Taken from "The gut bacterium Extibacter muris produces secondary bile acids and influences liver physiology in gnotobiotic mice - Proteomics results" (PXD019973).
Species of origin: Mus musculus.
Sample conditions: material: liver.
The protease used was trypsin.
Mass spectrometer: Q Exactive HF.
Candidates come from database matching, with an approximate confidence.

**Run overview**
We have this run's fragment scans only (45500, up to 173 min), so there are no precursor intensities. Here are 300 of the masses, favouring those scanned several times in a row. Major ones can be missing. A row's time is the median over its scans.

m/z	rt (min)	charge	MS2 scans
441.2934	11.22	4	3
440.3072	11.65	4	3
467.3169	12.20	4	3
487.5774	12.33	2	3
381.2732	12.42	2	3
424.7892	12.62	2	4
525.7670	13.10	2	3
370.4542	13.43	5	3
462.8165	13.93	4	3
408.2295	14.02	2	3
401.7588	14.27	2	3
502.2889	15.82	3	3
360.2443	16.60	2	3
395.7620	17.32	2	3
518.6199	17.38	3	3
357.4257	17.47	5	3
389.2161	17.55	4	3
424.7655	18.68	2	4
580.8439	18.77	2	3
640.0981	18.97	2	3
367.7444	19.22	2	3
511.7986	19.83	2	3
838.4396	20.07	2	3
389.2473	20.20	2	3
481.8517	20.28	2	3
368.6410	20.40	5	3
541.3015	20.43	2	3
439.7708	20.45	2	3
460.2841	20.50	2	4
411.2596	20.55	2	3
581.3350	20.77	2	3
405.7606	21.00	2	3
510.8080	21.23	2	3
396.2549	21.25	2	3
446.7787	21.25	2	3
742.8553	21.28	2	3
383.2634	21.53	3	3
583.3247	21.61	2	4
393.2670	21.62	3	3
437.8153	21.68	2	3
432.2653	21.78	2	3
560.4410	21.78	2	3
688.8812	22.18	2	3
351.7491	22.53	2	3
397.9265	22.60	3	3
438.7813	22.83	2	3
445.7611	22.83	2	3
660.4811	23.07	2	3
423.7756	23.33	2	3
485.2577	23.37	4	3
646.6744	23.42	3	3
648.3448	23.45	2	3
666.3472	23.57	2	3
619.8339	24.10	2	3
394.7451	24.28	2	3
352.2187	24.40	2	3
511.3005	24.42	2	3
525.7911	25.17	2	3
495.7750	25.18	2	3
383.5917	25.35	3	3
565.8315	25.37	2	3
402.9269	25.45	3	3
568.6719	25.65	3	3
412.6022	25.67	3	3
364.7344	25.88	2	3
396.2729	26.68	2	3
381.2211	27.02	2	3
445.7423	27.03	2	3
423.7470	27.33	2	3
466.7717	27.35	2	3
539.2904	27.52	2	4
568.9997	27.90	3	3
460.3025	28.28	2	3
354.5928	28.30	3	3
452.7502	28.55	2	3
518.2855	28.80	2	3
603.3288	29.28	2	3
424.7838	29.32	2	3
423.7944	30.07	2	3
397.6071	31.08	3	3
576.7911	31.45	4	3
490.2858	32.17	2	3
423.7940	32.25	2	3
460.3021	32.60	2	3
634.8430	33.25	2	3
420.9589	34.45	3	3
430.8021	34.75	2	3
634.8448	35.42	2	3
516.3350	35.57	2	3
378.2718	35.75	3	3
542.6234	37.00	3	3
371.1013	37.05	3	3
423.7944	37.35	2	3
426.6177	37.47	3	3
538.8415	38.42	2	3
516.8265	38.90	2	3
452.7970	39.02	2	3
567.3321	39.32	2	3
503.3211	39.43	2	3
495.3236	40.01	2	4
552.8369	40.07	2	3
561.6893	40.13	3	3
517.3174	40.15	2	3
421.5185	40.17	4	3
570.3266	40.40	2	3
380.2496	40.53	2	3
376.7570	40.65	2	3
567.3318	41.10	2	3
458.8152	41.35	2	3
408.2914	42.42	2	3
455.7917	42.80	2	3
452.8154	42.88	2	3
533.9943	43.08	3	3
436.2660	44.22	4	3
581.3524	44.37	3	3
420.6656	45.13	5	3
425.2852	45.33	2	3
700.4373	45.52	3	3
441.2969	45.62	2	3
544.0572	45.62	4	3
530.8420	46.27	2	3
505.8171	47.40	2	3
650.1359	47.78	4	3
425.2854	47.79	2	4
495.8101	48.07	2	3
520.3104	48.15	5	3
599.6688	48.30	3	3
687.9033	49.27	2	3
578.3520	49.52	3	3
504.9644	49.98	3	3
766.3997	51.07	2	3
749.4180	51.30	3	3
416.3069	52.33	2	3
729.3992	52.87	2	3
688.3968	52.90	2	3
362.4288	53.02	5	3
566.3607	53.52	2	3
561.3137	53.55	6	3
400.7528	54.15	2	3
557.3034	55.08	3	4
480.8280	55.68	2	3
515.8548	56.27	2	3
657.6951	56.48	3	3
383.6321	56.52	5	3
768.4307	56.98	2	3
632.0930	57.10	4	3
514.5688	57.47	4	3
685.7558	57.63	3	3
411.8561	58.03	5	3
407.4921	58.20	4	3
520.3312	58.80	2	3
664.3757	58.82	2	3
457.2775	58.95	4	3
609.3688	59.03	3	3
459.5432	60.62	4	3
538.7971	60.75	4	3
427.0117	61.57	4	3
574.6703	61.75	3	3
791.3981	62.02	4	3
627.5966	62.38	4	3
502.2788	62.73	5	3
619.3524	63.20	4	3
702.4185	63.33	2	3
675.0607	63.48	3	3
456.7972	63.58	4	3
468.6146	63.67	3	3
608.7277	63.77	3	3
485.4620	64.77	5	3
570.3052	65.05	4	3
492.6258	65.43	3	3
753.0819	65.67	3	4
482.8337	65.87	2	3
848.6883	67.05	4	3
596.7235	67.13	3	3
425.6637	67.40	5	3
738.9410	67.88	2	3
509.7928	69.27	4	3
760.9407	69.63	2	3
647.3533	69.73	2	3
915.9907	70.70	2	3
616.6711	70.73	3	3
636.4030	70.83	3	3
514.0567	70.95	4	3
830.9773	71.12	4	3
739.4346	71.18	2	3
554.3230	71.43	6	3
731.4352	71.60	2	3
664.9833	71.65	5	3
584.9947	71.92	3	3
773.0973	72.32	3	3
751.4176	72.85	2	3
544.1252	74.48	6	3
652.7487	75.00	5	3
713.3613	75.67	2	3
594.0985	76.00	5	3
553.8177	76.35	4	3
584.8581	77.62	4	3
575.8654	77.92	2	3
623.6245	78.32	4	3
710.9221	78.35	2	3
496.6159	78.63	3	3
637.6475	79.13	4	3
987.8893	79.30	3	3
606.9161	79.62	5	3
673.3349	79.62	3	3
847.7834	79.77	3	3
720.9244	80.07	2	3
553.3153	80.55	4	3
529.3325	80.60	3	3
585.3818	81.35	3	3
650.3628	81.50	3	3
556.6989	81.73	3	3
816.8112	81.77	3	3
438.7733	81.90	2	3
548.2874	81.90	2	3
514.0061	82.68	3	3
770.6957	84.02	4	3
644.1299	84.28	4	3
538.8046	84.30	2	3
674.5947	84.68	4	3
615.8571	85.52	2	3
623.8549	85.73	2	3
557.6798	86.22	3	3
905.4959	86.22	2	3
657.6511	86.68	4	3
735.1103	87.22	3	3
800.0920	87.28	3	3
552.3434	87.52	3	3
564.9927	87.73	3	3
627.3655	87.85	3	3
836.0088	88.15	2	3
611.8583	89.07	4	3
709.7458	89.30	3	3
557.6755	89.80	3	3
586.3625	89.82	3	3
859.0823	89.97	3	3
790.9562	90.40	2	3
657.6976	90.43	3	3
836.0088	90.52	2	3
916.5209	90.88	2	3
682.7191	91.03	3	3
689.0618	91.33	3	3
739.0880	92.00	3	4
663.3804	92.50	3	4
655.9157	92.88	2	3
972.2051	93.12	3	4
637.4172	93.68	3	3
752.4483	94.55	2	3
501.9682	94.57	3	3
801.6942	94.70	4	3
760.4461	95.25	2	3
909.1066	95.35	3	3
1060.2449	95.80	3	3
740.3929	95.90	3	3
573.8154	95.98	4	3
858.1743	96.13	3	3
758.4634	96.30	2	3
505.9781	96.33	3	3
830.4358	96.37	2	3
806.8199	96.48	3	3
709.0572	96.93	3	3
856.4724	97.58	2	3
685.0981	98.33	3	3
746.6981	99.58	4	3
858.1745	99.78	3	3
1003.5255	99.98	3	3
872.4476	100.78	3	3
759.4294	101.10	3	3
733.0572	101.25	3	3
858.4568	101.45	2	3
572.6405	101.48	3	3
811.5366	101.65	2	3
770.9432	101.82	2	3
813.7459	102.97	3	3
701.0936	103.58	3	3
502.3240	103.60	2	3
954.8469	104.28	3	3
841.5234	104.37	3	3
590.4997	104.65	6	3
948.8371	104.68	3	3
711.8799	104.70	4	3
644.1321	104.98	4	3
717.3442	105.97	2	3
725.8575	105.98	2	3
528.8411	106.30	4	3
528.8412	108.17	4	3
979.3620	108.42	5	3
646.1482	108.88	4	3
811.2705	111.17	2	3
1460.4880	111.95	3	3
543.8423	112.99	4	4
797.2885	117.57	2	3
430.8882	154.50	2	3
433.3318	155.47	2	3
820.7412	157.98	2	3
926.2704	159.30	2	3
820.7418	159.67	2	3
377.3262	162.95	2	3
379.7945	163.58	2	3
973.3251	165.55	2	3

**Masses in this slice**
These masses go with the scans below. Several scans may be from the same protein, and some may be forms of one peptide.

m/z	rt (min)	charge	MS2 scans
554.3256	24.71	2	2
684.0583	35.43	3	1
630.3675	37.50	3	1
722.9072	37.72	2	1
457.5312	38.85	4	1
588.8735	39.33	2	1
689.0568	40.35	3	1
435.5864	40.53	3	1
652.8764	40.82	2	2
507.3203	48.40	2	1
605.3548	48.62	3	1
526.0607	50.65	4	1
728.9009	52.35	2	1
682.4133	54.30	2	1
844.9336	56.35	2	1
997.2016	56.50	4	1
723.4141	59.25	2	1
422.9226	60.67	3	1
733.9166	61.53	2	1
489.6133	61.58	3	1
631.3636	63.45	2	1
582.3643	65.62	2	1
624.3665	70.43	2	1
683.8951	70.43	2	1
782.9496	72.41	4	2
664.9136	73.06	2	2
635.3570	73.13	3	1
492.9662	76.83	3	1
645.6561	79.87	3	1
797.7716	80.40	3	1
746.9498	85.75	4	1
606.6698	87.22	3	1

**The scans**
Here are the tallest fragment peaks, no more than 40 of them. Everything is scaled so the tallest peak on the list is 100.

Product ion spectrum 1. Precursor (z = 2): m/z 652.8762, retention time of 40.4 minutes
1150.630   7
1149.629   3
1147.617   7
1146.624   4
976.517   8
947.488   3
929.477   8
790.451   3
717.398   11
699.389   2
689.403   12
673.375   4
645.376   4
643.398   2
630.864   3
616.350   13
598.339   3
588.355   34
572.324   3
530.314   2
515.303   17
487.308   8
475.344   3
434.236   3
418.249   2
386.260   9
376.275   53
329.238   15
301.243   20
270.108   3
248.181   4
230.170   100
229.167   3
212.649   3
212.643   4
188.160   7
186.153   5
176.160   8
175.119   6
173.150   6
Suggested sequence: [+229.1629]-VGETTPDK[+229.1629]
Assignment confidence: 99%
Protein: NADH dehydrogenase [ubiquinone] flavoprotein 2, mitochondrial (Ndufv2, Q9D6J6)
Fragment annotation:
whole tag: 230.170
y1: 376.275
y3: 588.355
a1: 301.243
b3: 515.303
b1: 329.238
b4: 616.350
y4: 689.403
b5: 717.398
b2: 386.260
b7: 929.477
y7: 976.517
a3: 487.308
y5: 790.451
b4-18: 598.339
b5-18: 699.389

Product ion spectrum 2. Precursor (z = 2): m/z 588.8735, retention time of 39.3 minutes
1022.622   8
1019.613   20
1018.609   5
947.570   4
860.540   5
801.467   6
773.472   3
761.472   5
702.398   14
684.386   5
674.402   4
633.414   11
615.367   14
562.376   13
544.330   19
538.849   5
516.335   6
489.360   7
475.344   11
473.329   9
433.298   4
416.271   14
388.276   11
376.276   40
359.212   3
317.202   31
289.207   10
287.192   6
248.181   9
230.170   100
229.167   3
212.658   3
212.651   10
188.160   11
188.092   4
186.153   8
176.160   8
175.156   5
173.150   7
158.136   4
Suggested sequence: [+229.1629]-SVQASVK[+229.1629]
Assignment confidence: 99%
Protein: Peroxisomal bifunctional enzyme (Ehhadh, Q9DBM2)
Fragment annotation:
whole tag: 230.170
y1: 376.276
b1: 317.202
b3: 544.330
b2: 416.271
b5: 702.398
b4: 615.367
y3: 562.376
y4: 633.414
a2: 388.276
y2: 475.344
a1: 289.207
a3: 516.335
b6: 801.467
b5-18: 684.386
y6: 860.540
y5: 761.472
a5: 674.402
a6: 773.472

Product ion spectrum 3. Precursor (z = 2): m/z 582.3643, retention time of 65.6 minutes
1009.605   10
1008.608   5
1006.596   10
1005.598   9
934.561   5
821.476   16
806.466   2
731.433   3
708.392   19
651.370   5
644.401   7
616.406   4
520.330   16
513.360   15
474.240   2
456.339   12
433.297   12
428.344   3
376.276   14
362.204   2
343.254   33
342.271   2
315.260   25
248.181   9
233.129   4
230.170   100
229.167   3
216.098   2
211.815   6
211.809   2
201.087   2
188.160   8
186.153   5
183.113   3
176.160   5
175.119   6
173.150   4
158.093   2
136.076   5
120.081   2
Suggested sequence: [+229.1629]-LLGMSGK[+229.1629]
Assignment confidence: 99%
Protein: Nucleophosmin (Npm1, Q61937)
Fragment annotation:
whole tag: 230.170
b1: 343.254
a1: 315.260
y5: 708.392
y3: 520.330
y6: 821.476
b3: 513.360
y1: 376.276
b2: 456.339
y2: 433.297
b4: 644.401
y4: 651.370
a4: 616.406
b5: 731.433
a2: 428.344

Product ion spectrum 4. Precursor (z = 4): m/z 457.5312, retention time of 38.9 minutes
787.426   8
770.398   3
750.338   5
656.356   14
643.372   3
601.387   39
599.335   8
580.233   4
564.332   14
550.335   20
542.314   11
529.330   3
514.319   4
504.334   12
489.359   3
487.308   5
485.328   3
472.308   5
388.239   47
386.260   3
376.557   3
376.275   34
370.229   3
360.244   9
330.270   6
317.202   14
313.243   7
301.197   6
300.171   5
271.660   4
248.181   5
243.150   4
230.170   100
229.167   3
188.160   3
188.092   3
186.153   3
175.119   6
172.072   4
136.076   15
Suggested sequence: [+229.1629]-SAPGGGNK[+229.1629]VPQK[+229.1629]
Assignment confidence: 99%
Protein: Nucleophosmin (Npm1, Q61937)
Fragment annotation:
whole tag: 230.170
b2: 388.239
y3: 601.387
y1: 376.275
b8^2: 564.332
b6: 656.356
b1: 317.202
y2: 504.334
b4: 542.314
a2: 360.244
b5: 599.335
y3^2: 301.197
y2-17: 487.308
internal NK[+229.1629]: 472.308
internal GN: 172.072
a4: 514.319
internal GNK[+229.1629]: 529.330
b2-18: 370.229
b7: 770.398

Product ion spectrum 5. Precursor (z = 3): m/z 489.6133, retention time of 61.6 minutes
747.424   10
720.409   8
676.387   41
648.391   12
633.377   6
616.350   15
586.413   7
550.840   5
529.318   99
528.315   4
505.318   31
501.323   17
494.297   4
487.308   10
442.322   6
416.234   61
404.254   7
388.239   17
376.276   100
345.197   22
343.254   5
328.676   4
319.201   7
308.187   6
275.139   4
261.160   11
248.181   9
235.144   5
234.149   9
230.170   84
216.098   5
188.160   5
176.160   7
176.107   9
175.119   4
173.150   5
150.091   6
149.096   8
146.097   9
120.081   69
Suggested sequence: [+229.1629]-DALFASQEK[+229.1629]
Assignment confidence: 99%
Protein: Peroxisomal biogenesis factor 19 (Pex19, Q8VCI5)
Fragment annotation:
y1: 376.276
b3: 529.318
whole tag: 230.170
F immonium: 120.081
b2: 416.234
b4: 676.387
y2: 505.318
b1: 345.197
a3: 501.323
a2: 388.239
y3-17: 616.350
a4: 648.391
internal LF: 261.160
b5: 747.424
y2-18: 487.308
y4: 720.409
y3-18^2: 308.187
y3: 633.377
internal SQ: 216.098

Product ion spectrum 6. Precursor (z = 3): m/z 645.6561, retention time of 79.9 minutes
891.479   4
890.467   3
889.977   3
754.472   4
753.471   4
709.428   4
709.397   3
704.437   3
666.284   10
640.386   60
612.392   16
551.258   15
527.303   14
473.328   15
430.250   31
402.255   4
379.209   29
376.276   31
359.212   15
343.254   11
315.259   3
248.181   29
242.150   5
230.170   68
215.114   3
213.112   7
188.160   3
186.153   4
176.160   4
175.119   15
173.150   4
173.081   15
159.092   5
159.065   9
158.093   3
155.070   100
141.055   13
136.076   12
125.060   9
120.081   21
Suggested sequence: [+229.1629]-EAPILQMEQN[+0.9840]GDFGR
Assignment confidence: 90%
Protein: La-related protein 4 (Larp4, Q8BWW4)
Fragment annotation:
whole tag: 230.170
b4: 640.386
b2: 430.250
y3: 379.209
F immonium: 120.081
a4: 612.392
y5: 551.258
y1: 175.119
b1: 359.212
b3: 527.303
y6: 666.284
b5: 753.471
a2: 402.255
y1-17: 158.093
y2-17: 215.114

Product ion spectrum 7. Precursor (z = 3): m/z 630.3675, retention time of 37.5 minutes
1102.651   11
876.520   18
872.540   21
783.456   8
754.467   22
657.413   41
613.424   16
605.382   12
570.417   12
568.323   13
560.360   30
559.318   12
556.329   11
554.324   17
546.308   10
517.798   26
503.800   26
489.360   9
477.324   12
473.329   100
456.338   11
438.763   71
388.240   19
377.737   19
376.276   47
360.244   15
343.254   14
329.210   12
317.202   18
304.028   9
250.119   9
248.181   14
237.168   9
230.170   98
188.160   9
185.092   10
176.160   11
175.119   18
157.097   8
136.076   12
Suggested sequence: [+229.1629]-SK[+229.1629]SDASTPPSPK[+229.1629]
Assignment confidence: 99%
Protein: Calnexin (Canx, P35564)
Fragment annotation:
y2: 473.329
whole tag: 230.170
b4^2: 438.763
y1: 376.276
y4: 657.413
y3: 560.360
b6^2: 517.798
y5: 754.467
y5^2: 377.737
b1: 317.202
b4: 876.520
b7^2: 568.323
b7-18^2: 559.318
y4^2: 329.210
internal PS: 185.092
y2^2: 237.168
internal PS-28: 157.097

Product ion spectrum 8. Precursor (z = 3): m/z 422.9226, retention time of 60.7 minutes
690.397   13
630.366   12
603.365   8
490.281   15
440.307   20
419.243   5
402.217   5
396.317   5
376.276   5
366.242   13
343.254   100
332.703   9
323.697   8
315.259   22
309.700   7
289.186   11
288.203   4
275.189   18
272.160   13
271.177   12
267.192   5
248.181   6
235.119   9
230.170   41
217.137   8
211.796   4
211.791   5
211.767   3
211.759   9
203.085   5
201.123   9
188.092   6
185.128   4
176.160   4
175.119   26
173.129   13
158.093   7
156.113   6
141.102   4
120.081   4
Suggested sequence: [+229.1629]-LPHSLAMIR
Assignment confidence: 99%
Protein: Peroxisomal bifunctional enzyme (Ehhadh, Q9DBM2)
Fragment annotation:
b1: 343.254
whole tag: 230.170
y1: 175.119
a1: 315.259
b2: 440.307
y4: 490.281
internal SLA: 272.160
y6: 690.397
internal SL-28: 173.129
y2-17: 271.177
b3^2: 289.186
internal SL: 201.123
internal PH: 235.119
b4^2: 332.703
b4-18^2: 323.697
y5: 603.365
y1-17: 158.093
internal AM: 203.085
y3: 419.243
y3-17: 402.217
internal LA: 185.128
y2: 288.203

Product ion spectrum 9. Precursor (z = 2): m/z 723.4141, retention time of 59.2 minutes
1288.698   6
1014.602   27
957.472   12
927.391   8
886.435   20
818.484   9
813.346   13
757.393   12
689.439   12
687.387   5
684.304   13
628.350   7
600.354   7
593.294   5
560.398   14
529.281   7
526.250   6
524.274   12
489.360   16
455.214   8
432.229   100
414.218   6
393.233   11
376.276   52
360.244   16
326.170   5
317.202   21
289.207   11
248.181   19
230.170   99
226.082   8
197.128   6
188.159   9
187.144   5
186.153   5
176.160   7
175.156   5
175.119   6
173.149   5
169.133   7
Suggested sequence: [+229.1629]-SDPVEEAIK[+229.1629]
Assignment confidence: 99%
Protein: Peroxisomal bifunctional enzyme (Ehhadh, Q9DBM2)
Fragment annotation:
b2: 432.229
whole tag: 230.170
y1: 376.276
y7: 1014.602
b1: 317.202
b6: 886.435
y2: 489.360
y3: 560.398
b5: 757.393
b7: 957.472
y4: 689.439
a1: 289.207
y5: 818.484
internal PVEE: 455.214
b4: 628.350
internal PV-28: 169.133
a4: 600.354
b3: 529.281
b2-18: 414.218
internal PVEEA: 526.250
internal PV: 197.128
internal PVE: 326.170

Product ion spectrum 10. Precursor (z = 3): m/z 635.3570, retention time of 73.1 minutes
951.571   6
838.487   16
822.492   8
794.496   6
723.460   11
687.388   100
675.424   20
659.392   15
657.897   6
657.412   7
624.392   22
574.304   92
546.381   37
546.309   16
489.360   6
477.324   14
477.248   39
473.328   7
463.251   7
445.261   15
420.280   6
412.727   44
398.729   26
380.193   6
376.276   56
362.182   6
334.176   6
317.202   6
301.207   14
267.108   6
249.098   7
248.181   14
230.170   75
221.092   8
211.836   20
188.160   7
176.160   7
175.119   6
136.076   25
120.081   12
Suggested sequence: [+229.1629]-SQELHELYEGLK[+229.1629]
Assignment confidence: 99%
Protein: Pyridoxal kinase (Pdxk, Q8K183)
Fragment annotation:
b4: 687.388
b3: 574.304
whole tag: 230.170
y1: 376.276
b5^2: 412.727
b6^2: 477.248
y3: 546.381
Y immonium: 136.076
y4: 675.424
y5: 838.487
a3: 546.309
b2: 445.261
a4: 659.392
y4-18: 657.412
internal HE-18: 249.098
b1: 317.202
y2: 489.360
y6: 951.571
internal ELH-18: 362.182
internal ELH: 380.193
internal HE: 267.108

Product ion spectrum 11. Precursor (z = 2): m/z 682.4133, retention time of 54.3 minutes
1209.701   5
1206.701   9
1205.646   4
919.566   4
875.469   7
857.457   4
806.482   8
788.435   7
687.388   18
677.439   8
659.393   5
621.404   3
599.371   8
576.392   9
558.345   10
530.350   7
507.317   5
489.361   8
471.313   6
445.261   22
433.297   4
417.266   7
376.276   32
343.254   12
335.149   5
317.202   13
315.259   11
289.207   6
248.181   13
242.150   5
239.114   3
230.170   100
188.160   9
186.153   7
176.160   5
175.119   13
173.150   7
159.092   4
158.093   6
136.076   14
Suggested sequence: [+229.1629]-SQLETSLK[+229.1629]
Assignment confidence: 99%
Protein: Aflatoxin B1 aldehyde reductase member 2 (Akr7a2, Q8CG76)
Fragment annotation:
whole tag: 230.170
y1: 376.276
b2: 445.261
b4: 687.388
b1: 317.202
b3: 558.345
y3: 576.392
y4: 677.439
y2: 489.361
y5: 806.482
a2: 417.266
b5: 788.435
a3: 530.350
b6: 875.469
a1: 289.207
a4: 659.393
b6-18: 857.457
y6: 919.566

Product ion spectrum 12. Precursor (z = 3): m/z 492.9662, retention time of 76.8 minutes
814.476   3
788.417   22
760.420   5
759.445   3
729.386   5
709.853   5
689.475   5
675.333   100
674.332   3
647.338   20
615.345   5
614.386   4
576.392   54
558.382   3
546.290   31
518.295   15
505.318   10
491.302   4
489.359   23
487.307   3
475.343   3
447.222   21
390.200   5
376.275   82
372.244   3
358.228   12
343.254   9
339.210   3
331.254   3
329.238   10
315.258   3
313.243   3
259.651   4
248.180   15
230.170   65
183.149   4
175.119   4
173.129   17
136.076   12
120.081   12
Suggested sequence: [+229.1629]-C[+57.0215]GVEIISLK[+229.1629]
Assignment confidence: 99%
Protein: Long-chain-fatty-acid--CoA ligase 1 (Acsl1, P41216)
Fragment annotation:
b4: 675.333
y1: 376.275
whole tag: 230.170
y3: 576.392
b3: 546.290
y2: 489.359
b5: 788.417
b2: 447.222
a4: 647.338
a3: 518.295
a5: 760.420
y4: 689.475
b1: 390.200
y3-18: 558.382

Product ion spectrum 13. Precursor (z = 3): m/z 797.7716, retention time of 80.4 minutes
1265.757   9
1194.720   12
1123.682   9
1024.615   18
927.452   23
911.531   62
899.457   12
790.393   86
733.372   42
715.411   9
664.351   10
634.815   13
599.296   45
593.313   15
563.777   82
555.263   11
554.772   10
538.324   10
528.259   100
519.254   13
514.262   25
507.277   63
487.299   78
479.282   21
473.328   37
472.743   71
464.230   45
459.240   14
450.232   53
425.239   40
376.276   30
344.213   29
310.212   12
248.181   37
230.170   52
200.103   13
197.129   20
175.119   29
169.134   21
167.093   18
Suggested sequence: [+229.1629]-NYPEGHQAAAVLPVLDLAQR
Assignment confidence: 99%
Protein: NADH dehydrogenase [ubiquinone] flavoprotein 2, mitochondrial (Ndufv2, Q9D6J6)
Fragment annotation:
b7^2: 528.259
b5: 790.393
b8^2: 563.777
y4: 487.299
b2: 507.277
y8: 911.531
whole tag: 230.170
b6^2: 464.230
b9^2: 599.296
b4: 733.372
internal PVLD: 425.239
y1: 175.119
b1: 344.213
b6: 927.452
internal PV-28: 169.134
a2: 479.282
internal PV: 197.129
y9: 1024.615
b10^2: 634.815
b7-18^2: 519.254
internal QA: 200.103
a6: 899.457
y11: 1194.720
internal VLP: 310.212
b8-17^2: 555.263
b8-18^2: 554.772
internal PVLDL: 538.324
y10: 1123.682
y6: 715.411
y12: 1265.757

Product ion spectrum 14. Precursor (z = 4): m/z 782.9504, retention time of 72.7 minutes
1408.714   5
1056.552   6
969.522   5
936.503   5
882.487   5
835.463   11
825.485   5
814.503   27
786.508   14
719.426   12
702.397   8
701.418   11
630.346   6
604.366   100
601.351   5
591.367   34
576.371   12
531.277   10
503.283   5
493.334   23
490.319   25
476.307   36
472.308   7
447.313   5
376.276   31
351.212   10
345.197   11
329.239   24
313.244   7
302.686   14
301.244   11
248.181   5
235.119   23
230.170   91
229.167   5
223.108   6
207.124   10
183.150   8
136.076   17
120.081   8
Suggested sequence: [+229.1629]-VFQPLPHENK[+229.1629]PLTLSSYQTNK[+229.1629]
Assignment confidence: 99%
Protein: Cystatin-B (Cstb, Q62426)
Fragment annotation:
b3: 604.366
whole tag: 230.170
b2: 476.307
y3: 591.367
y1: 376.276
b5: 814.503
y2: 490.319
b1: 329.239
internal PH: 235.119
Y immonium: 136.076
a5: 786.508
y4: 719.426
a3: 576.371
a1: 301.244
internal PHENK[+229.1629]: 835.463
b4: 701.418
internal PH-28: 207.124
y4-18^2: 351.212
y4-17: 702.397
F immonium: 120.081
y2-18: 472.308
y7: 1056.552
internal ENK[+229.1629]: 601.351
y5: 882.487
y6: 969.522

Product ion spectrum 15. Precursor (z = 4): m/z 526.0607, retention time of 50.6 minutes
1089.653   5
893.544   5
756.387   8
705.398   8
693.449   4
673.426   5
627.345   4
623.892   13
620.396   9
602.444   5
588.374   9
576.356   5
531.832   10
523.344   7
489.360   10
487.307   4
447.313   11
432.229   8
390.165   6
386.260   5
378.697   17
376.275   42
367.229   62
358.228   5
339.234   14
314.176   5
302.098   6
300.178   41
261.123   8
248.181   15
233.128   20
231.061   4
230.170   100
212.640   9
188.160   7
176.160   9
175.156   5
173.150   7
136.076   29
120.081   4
Suggested sequence: [+229.1629]-HPYEVAIK[+229.1629]EEAK[+229.1629]
Assignment confidence: 99%
Protein: Peroxisomal bifunctional enzyme (Ehhadh, Q9DBM2)
Fragment annotation:
whole tag: 230.170
b1: 367.229
y1: 376.275
Y immonium: 136.076
internal PY-28: 233.128
b4^2: 378.697
a1: 339.234
y7^2: 623.892
y2: 447.313
y5^2: 531.832
y6^2: 588.374
internal PY: 261.123
y4: 705.398
b4: 756.387
internal PYE: 390.165
b3^2: 314.176
y8^2: 673.426
y3: 576.356
b3: 627.345
internal K[+229.1629]E: 487.307

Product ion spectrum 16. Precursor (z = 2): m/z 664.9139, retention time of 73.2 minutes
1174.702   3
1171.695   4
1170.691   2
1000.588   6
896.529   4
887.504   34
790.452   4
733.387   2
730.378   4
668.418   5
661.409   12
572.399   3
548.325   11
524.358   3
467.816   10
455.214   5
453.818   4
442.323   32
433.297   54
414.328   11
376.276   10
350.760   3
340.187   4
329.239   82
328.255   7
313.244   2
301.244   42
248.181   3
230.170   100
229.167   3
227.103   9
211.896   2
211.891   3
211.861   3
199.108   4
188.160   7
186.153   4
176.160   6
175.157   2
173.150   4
Suggested sequence: [+229.1629]-VIPELN[+0.9840]GK[+229.1629]
Assignment confidence: 99%
Protein: Glyceraldehyde-3-phosphate dehydrogenase (Gapdh, P16858)
Fragment annotation:
whole tag: 230.170
b1: 329.239
y2: 433.297
a1: 301.244
y6: 887.504
b2: 442.323
y4: 661.409
y3: 548.325
a2: 414.328
y1: 376.276
internal PE: 227.103
y7: 1000.588
b4: 668.418
internal PELN[+0.9840]: 455.214
y5: 790.452
internal PE-28: 199.108
internal IPE: 340.187
b6: 896.529

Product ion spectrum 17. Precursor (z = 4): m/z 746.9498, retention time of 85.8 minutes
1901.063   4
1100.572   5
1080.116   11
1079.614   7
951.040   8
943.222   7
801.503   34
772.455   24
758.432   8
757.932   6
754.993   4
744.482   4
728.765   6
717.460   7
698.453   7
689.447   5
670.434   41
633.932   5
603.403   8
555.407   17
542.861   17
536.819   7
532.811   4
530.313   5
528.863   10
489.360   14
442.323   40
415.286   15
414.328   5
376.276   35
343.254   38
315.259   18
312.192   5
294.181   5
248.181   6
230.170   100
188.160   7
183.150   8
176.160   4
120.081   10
Suggested sequence: [+229.1629]-LVIN[+0.9840]GK[+229.1629]PITIFQERDPTNIK[+229.1629]
Assignment confidence: 99%
Protein: Glyceraldehyde-3-phosphate dehydrogenase (Gapdh, P16858)
Fragment annotation:
whole tag: 230.170
b4: 670.434
b2: 442.323
b1: 343.254
y1: 376.276
y5: 801.503
y16^3: 772.455
a1: 315.259
b3: 555.407
b6^2: 542.861
internal GK[+229.1629]: 415.286
y2: 489.360
F immonium: 120.081
y3: 603.403
y14^2: 951.040
b9^2: 698.453
y7^2: 536.819
b15^3: 728.765
internal PIT: 312.192
a2: 414.328
b9-18^2: 689.447
internal N[+0.9840]GK[+229.1629]: 530.313
internal PIT-18: 294.181
y14: 1901.063
b10^2: 754.993

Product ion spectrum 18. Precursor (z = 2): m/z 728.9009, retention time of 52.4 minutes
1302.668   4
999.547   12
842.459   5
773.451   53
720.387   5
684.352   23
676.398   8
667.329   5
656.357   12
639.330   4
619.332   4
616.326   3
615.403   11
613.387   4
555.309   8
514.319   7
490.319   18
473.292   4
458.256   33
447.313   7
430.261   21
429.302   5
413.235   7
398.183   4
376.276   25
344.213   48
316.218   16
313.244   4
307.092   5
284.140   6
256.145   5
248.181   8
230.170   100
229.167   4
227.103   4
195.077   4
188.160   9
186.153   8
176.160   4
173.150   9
Suggested sequence: [+229.1629]-NNPEPWNK[+229.1629]
Assignment confidence: 99%
Protein: Cytochrome c oxidase subunit NDUFA4 (Ndufa4, Q62425)
Fragment annotation:
whole tag: 230.170
y4: 773.451
b1: 344.213
b2: 458.256
y1: 376.276
b4: 684.352
a2: 430.261
y2: 490.319
a1: 316.218
a4: 656.357
y6: 999.547
y3: 676.398
b3: 555.309
internal PW: 284.140
prec-17^2: 720.387
b4-17: 667.329
internal PW-28: 256.145
internal PWN: 398.183
y2-17: 473.292
internal PE: 227.103

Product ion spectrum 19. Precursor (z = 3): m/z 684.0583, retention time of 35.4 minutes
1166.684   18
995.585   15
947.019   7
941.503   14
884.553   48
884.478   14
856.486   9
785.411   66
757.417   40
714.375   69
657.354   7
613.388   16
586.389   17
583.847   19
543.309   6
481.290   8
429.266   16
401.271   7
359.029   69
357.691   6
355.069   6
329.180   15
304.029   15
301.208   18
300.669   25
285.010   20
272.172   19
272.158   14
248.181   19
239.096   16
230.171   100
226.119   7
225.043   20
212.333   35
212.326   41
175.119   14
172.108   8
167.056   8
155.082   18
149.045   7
Suggested sequence: [+229.1629]-AGAGGGGGAVGPQPSAK[+229.1629]PR
Assignment confidence: 99%
Protein: Centromere protein V (Cenpv, Q9CXS4)
Fragment annotation:
whole tag: 230.171
b8: 714.375
b9: 785.411
y6: 884.553
a9: 757.417
y9^2: 583.847
y2: 272.172
b1: 301.208
y9: 1166.684
internal PSAK[+229.1629]: 613.388
b3: 429.266
y7-17: 995.585
b10: 884.478
b11: 941.503
y1: 175.119
a10: 856.486
a3: 401.271
b7: 657.354
b5: 543.309

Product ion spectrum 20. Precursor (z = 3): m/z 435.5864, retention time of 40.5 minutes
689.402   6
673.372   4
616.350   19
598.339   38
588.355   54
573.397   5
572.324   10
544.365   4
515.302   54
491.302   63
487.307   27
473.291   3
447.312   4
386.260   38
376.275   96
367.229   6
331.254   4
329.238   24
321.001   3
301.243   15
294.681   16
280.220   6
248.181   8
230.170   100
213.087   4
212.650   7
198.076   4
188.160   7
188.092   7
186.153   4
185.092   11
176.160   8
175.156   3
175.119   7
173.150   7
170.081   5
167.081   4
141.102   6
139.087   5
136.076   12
The same neutral mass as scan 1, at another charge and at about the same time. Recurring here: that scan's b1, b2, b3, b4, y1, y3 and y4.
Suggested sequence: [+229.1629]-VGETTPDK[+229.1629]
Assignment confidence: 99%
Protein: NADH dehydrogenase [ubiquinone] flavoprotein 2, mitochondrial (Ndufv2, Q9D6J6)
Fragment annotation:
whole tag: 230.170
y1: 376.275
y2: 491.302
b3: 515.302
y3: 588.355
b2: 386.260
b4-18: 598.339
a3: 487.307
b1: 329.238
b4: 616.350
y3^2: 294.681
a1: 301.243
internal PD-28: 185.092
y4: 689.402
internal PD: 213.087
y2-18: 473.291

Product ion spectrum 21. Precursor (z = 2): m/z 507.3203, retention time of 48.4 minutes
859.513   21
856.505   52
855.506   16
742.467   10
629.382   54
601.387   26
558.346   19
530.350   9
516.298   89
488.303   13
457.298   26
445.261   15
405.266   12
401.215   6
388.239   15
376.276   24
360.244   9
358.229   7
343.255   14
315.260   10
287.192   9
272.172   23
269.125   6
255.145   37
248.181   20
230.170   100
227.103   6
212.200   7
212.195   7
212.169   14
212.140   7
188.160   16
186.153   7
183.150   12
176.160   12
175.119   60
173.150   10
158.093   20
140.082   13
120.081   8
Suggested sequence: [+229.1629]-GTQLLPR
Assignment confidence: 99%
Protein: Peroxisomal bifunctional enzyme (Ehhadh, Q9DBM2)
Fragment annotation:
whole tag: 230.170
b3: 516.298
y1: 175.119
b4: 629.382
y2-17: 255.145
a4: 601.387
y2: 272.172
y1-17: 158.093
b2: 388.239
a3: 488.303
b5: 742.467
a2: 360.244
b1: 287.192

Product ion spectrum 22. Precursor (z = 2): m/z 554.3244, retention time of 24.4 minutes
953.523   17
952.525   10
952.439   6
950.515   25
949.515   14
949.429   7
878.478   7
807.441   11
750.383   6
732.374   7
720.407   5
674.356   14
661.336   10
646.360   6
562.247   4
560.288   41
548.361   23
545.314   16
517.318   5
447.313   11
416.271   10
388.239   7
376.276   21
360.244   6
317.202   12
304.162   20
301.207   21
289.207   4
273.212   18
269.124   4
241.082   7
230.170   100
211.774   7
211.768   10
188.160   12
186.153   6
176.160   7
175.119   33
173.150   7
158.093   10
Suggested sequence: [+229.1629]-ASGDTAK[+229.1629]
Assignment confidence: 99%
Protein: a variant or close relative of Peroxisomal biogenesis factor 19 (Pex19, Q8VCI5)
Fragment annotation:
whole tag: 230.170
b4: 560.288
y3: 548.361
y1: 376.276
b1: 301.207
a1: 273.212
prec-18^2: 545.314
y2: 447.313
y6: 807.441
b5: 661.336
b2: 388.239
b6: 732.374
y4-17: 646.360
a2: 360.244
y5: 720.407

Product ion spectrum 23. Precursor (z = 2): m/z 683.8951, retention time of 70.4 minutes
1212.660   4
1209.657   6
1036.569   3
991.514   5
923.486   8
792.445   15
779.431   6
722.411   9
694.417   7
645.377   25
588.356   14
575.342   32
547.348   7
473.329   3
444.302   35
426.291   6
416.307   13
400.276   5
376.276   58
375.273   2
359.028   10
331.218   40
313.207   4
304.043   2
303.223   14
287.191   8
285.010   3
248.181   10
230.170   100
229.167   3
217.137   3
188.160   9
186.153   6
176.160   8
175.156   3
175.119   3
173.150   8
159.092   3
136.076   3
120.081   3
Suggested sequence: [+229.1629]-TIMFGPDK[+229.1629]
Assignment confidence: 99%
Protein: Calnexin (Canx, P35564) (or a close relative)
Fragment annotation:
whole tag: 230.170
y1: 376.276
b1: 331.218
b2: 444.302
b3: 575.342
y4: 645.377
y5: 792.445
y3: 588.356
a1: 303.223
a2: 416.307
b4: 722.411
y6: 923.486
a4: 694.417
a3: 547.348
b5: 779.431
b2-18: 426.291
b7: 991.514
F immonium: 120.081
y7: 1036.569

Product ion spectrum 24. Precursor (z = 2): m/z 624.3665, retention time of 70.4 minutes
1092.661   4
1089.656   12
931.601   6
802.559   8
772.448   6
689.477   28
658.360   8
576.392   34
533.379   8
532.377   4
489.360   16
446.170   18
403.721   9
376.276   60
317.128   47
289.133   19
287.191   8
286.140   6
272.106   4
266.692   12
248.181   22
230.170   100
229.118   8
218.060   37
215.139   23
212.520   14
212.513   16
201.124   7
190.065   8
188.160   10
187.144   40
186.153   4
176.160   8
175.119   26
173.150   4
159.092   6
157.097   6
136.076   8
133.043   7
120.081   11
Relative to scan 12, this peptide measures about 229.16 Da lighter. The peaks in common include scan 12's y1, y2, y3 and y4. Shifted by that mass: that scan's b2 to 218.060, b3 to 317.128, b4 to 446.170.
Suggested sequence: C[+57.0215]GVEIISLK[+229.1629]
Assignment confidence: 99%
Protein: Long-chain-fatty-acid--CoA ligase 1 (Acsl1, P41216)
Fragment annotation:
whole tag: 230.170
y1: 376.276
b3: 317.128
b2: 218.060
y3: 576.392
y4: 689.477
a3: 289.133
b4: 446.170
y2: 489.360
internal VE: 229.118
a2: 190.065
y5: 802.559
a1: 133.043
internal IS: 201.124
internal GVE: 286.140
internal GV: 157.097
y6: 931.601

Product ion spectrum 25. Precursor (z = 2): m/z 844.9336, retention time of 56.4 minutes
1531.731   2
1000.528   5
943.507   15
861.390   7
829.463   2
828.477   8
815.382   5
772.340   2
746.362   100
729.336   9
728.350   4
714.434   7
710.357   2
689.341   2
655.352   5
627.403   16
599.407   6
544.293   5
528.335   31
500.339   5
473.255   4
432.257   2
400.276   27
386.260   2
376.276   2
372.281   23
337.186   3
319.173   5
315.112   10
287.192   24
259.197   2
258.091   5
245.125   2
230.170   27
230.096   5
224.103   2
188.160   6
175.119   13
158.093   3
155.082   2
Suggested sequence: [+229.1629]-GIQVSNN[+0.9840]GPC[+57.0215]LGSR
Assignment confidence: 99%
Protein: Long-chain-fatty-acid--CoA ligase 1 (Acsl1, P41216)
Fragment annotation:
y7: 746.362
b3: 528.335
b2: 400.276
whole tag: 230.170
b1: 287.192
a2: 372.281
b4: 627.403
b7: 943.507
y1: 175.119
internal GPC[+57.0215]: 315.112
y7-17: 729.336
b6: 828.477
y8: 861.390
b5: 714.434
a4: 599.407
a3: 500.339
internal PC[+57.0215]: 258.091
y3: 319.173
internal PC[+57.0215]-28: 230.096
b8: 1000.528
y7-18: 728.350
y1-17: 158.093
y6: 689.341
a1: 259.197
y4: 432.257
internal GP: 155.082
y2-17: 245.125

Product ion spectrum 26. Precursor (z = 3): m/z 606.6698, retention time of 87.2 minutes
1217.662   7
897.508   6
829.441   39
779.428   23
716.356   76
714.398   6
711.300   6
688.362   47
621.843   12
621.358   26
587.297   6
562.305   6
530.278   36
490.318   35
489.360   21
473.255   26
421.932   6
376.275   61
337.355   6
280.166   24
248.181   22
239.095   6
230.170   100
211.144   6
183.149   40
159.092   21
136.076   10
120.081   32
Suggested sequence: [+229.1629]-QN[+0.9840]GWLPISAMNK[+229.1629]
Assignment confidence: 98%
Protein: NADH dehydrogenase [ubiquinone] flavoprotein 2, mitochondrial (Ndufv2, Q9D6J6)
Fragment annotation:
whole tag: 230.170
b4: 716.356
y1: 376.275
a4: 688.362
internal LP-28: 183.149
b5: 829.441
b3: 530.278
y2: 490.318
b2: 473.255
y3: 621.358
y5: 779.428
W immonium: 159.092
internal LP: 211.144

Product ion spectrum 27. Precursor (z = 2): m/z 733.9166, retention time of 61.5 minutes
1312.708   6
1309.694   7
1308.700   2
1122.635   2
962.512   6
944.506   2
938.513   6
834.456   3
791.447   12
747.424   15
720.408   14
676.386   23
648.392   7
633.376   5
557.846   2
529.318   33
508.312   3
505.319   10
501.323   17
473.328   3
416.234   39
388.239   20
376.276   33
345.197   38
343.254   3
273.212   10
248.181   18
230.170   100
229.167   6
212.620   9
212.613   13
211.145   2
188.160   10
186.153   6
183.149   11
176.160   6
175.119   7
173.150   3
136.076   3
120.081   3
Same neutral mass as scan 5, at another charge and at about the same time. The peaks in common include scan 5's b2, b3, b4, b5, y1, y2, y3 and y4.
Suggested sequence: [+229.1629]-DALFASQEK[+229.1629]
Assignment confidence: 99%
Protein: Peroxisomal biogenesis factor 19 (Pex19, Q8VCI5)
Fragment annotation:
whole tag: 230.170
b2: 416.234
b1: 345.197
y1: 376.276
b3: 529.318
b4: 676.386
a2: 388.239
a3: 501.323
b5: 747.424
y4: 720.408
y5: 791.447
y2: 505.319
a4: 648.392
b7: 962.512
y6: 938.513
y3: 633.376
F immonium: 120.081
b6: 834.456
b7-18: 944.506
y8: 1122.635

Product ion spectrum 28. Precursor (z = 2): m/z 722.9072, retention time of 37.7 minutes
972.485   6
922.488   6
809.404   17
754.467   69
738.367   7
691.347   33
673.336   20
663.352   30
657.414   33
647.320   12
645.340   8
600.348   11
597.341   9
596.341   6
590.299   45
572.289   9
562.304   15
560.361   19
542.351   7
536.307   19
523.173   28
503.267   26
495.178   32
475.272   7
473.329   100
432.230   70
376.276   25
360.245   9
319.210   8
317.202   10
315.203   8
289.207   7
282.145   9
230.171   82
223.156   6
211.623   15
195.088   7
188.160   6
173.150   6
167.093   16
Against scan 7, this peptide measures about 444.28 Da lighter. The peaks in common include scan 7's b1, y1, y2, y3, y4 and y5. Shifted by that mass: scan 7's b4 to 432.230 (b2 here).
Suggested sequence: [+229.1629]-SDASTPPSPK[+229.1629]
Assignment confidence: 99%
Protein: Calnexin (Canx, P35564)
Fragment annotation:
y2: 473.329
whole tag: 230.171
b2: 432.230
y5: 754.467
b4: 590.299
b5: 691.347
y4: 657.414
a5: 663.352
b3: 503.267
y1: 376.276
b5-18: 673.336
y3: 560.361
a4: 562.304
b1: 317.202
internal PPS: 282.145
b4-18: 572.289
a3: 475.272
y3-18: 542.351
a1: 289.207
b8: 972.485

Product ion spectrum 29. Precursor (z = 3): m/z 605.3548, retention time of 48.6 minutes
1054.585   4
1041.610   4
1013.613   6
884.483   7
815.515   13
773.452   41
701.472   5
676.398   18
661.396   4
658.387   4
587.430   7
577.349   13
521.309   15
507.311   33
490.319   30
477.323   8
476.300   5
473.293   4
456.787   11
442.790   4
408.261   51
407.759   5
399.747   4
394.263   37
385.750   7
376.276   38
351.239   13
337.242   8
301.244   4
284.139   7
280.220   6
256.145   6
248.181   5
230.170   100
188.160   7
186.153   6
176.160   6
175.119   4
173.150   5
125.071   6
Compared with scan 18, this peptide measures about 357.26 Da heavier. The peaks in common include scan 18's y1, y2, y3 and y4. Moved by the same mass: that scan's b1 to 701.472 (b2 here), b2 to 815.515 (b3 here), b4 to 1041.610 (b5 here).
Suggested sequence: [+229.1629]-K[+229.1629]NNPEPWNK[+229.1629]
Assignment confidence: 99%
Protein: Cytochrome c oxidase subunit NDUFA4 (Ndufa4, Q62425)
Fragment annotation:
whole tag: 230.170
b3^2: 408.261
y4: 773.452
y1: 376.276
y2: 490.319
y3: 676.398
b5^2: 521.309
b2^2: 351.239
b3: 815.515
b4^2: 456.787
y5-18: 884.483
internal PW: 284.139
b1: 587.430
a5: 1013.613
internal PW-28: 256.145
b2: 701.472
y2-17: 473.293
b5: 1041.610
y3-18: 658.387
b3-17^2: 399.747

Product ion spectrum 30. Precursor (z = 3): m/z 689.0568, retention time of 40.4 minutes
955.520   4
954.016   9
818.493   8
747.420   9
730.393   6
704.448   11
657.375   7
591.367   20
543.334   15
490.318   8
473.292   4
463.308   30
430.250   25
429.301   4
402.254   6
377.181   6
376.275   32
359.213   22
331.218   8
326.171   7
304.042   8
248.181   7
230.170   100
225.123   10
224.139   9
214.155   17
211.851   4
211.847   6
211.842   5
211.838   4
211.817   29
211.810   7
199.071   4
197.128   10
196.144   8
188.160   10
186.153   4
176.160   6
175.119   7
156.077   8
Suggested sequence: [+229.1629]-EAINTSK[+229.1629]DQENK[+229.1629] at M+1
Assignment confidence: 99%
Protein: Synaptosomal-associated protein 29 (Snap29, Q9ERB0)
Fragment annotation:
whole tag: 230.170
y1: 376.275
b2: 430.250
b1: 359.213
b3: 543.334
y4: 747.420
y2: 490.318
a1: 331.218
b4: 657.375
a2: 402.254
y4-17: 730.393
y2-17: 473.292

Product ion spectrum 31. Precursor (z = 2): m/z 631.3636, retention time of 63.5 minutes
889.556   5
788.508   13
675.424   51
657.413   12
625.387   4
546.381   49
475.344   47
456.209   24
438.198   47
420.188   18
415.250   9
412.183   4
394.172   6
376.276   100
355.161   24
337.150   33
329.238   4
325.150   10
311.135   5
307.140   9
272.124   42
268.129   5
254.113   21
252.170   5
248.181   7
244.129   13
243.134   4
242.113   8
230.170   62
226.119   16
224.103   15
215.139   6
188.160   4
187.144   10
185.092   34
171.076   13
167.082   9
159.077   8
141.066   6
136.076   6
Suggested sequence: [+42.0106]-AGTTTIEAVK[+229.1629]
Assignment confidence: 99%
Protein: Isoform 2 of Tropomyosin alpha-3 chain (Tpm3, P21107-2) (or a close relative)
Fragment annotation:
y1: 376.276
whole tag: 230.170
y4: 675.424
y3: 546.381
y2: 475.344
b3: 272.124
b4-18: 355.161
b5-18: 456.209
b3-18: 254.113
y5: 788.508
b2: 171.076
a3: 244.129
y4-18: 657.413
internal TI-28: 187.144
internal GT: 159.077
internal TI: 215.139
internal GT-18: 141.066
y6: 889.556
internal IE: 243.134

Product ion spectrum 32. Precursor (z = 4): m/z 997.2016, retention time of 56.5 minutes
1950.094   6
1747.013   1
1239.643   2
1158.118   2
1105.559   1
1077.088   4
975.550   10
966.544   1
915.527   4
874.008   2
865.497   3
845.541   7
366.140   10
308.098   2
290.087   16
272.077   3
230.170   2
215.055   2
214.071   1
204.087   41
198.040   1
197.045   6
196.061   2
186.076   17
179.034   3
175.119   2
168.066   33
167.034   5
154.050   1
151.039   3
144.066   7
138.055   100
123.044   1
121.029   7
Suggested sequence: unknown

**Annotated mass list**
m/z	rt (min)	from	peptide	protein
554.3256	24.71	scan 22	[+229.1629]-ASGDTAK[+229.1629]	a variant or close relative of Pex19
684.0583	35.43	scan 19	[+229.1629]-AGAGGGGGAVGPQPSAK[+229.1629]PR	Cenpv
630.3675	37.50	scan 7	[+229.1629]-SK[+229.1629]SDASTPPSPK[+229.1629]	Canx
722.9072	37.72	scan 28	[+229.1629]-SDASTPPSPK[+229.1629]	Canx
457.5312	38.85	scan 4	[+229.1629]-SAPGGGNK[+229.1629]VPQK[+229.1629]	Npm1
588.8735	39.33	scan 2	[+229.1629]-SVQASVK[+229.1629]	Ehhadh
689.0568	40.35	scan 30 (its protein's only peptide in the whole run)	[+229.1629]-EAINTSK[+229.1629]DQENK[+229.1629] at M+1	Snap29 (rests on one peptide)
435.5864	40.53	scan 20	[+229.1629]-VGETTPDK[+229.1629]	Ndufv2
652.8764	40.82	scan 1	[+229.1629]-VGETTPDK[+229.1629]	Ndufv2
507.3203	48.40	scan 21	[+229.1629]-GTQLLPR	Ehhadh
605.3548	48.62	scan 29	[+229.1629]-K[+229.1629]NNPEPWNK[+229.1629]	Ndufa4
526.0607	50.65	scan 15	[+229.1629]-HPYEVAIK[+229.1629]EEAK[+229.1629]	Ehhadh
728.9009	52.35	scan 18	[+229.1629]-NNPEPWNK[+229.1629]	Ndufa4
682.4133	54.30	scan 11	[+229.1629]-SQLETSLK[+229.1629]	Akr7a2
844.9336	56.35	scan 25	[+229.1629]-GIQVSNN[+0.9840]GPC[+57.0215]LGSR	Acsl1
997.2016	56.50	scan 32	unassigned	-
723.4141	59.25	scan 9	[+229.1629]-SDPVEEAIK[+229.1629]	Ehhadh
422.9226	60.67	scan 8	[+229.1629]-LPHSLAMIR	Ehhadh
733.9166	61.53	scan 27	[+229.1629]-DALFASQEK[+229.1629]	Pex19
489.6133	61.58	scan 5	[+229.1629]-DALFASQEK[+229.1629]	Pex19
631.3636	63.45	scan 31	[+42.0106]-AGTTTIEAVK[+229.1629]	Tpm3 (or a close relative)
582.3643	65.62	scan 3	[+229.1629]-LLGMSGK[+229.1629]	Npm1
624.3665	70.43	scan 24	C[+57.0215]GVEIISLK[+229.1629]	Acsl1
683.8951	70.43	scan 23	[+229.1629]-TIMFGPDK[+229.1629]	Canx (or a close relative)
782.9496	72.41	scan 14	[+229.1629]-VFQPLPHENK[+229.1629]PLTLSSYQTNK[+229.1629]	Cstb
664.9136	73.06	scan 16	[+229.1629]-VIPELN[+0.9840]GK[+229.1629]	Gapdh
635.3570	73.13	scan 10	[+229.1629]-SQELHELYEGLK[+229.1629]	Pdxk
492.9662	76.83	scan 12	[+229.1629]-C[+57.0215]GVEIISLK[+229.1629]	Acsl1
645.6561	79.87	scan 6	[+229.1629]-EAPILQMEQN[+0.9840]GDFGR	Larp4
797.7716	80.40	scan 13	[+229.1629]-NYPEGHQAAAVLPVLDLAQR	Ndufv2
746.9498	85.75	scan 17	[+229.1629]-LVIN[+0.9840]GK[+229.1629]PITIFQERDPTNIK[+229.1629]	Gapdh
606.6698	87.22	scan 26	[+229.1629]-QN[+0.9840]GWLPISAMNK[+229.1629]	Ndufv2

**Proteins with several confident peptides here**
- Scans 1, 13, 20 and 26: 3 peptides of NADH dehydrogenase [ubiquinone] flavoprotein 2, mitochondrial (Ndufv2, Q9D6J6). These scans cover residues 68-99 and 159-166 of its 248 residues.
- Scans 2, 8, 9, 15 and 21: 5 peptides of Peroxisomal bifunctional enzyme (Ehhadh, Q9DBM2). These scans cover residues 7-15, 133-139, 173-181 and 234-252 of its 718 residues.
- Scans 3 and 4: 2 peptides of Nucleophosmin (Npm1, Q61937). These scans cover residues 135-141 and 143-154 of its 292 residues.
- Scans 5, 22 and 27: 2 peptides of Peroxisomal biogenesis factor 19 (Pex19, Q8VCI5) or of its close relatives.
- Scans 7, 23 and 28: 3 peptides of Calnexin (Canx, P35564). These scans cover residues 47-58 and 187-194 of its 591 residues. 1 of the peptides could also come from a close relative.
- Scans 12, 24 and 25: 2 peptides of Long-chain-fatty-acid--CoA ligase 1 (Acsl1, P41216). These scans cover residues 100-113 and 242-250 of its 699 residues.
- Scans 16 and 17: 2 peptides of Glyceraldehyde-3-phosphate dehydrogenase (Gapdh, P16858). These scans cover residues 65-84 and 218-225 of its 333 residues.
- Scans 18 and 29: 2 peptides of Cytochrome c oxidase subunit NDUFA4 (Ndufa4, Q62425). These scans cover residues 48-56 of its 82 residues.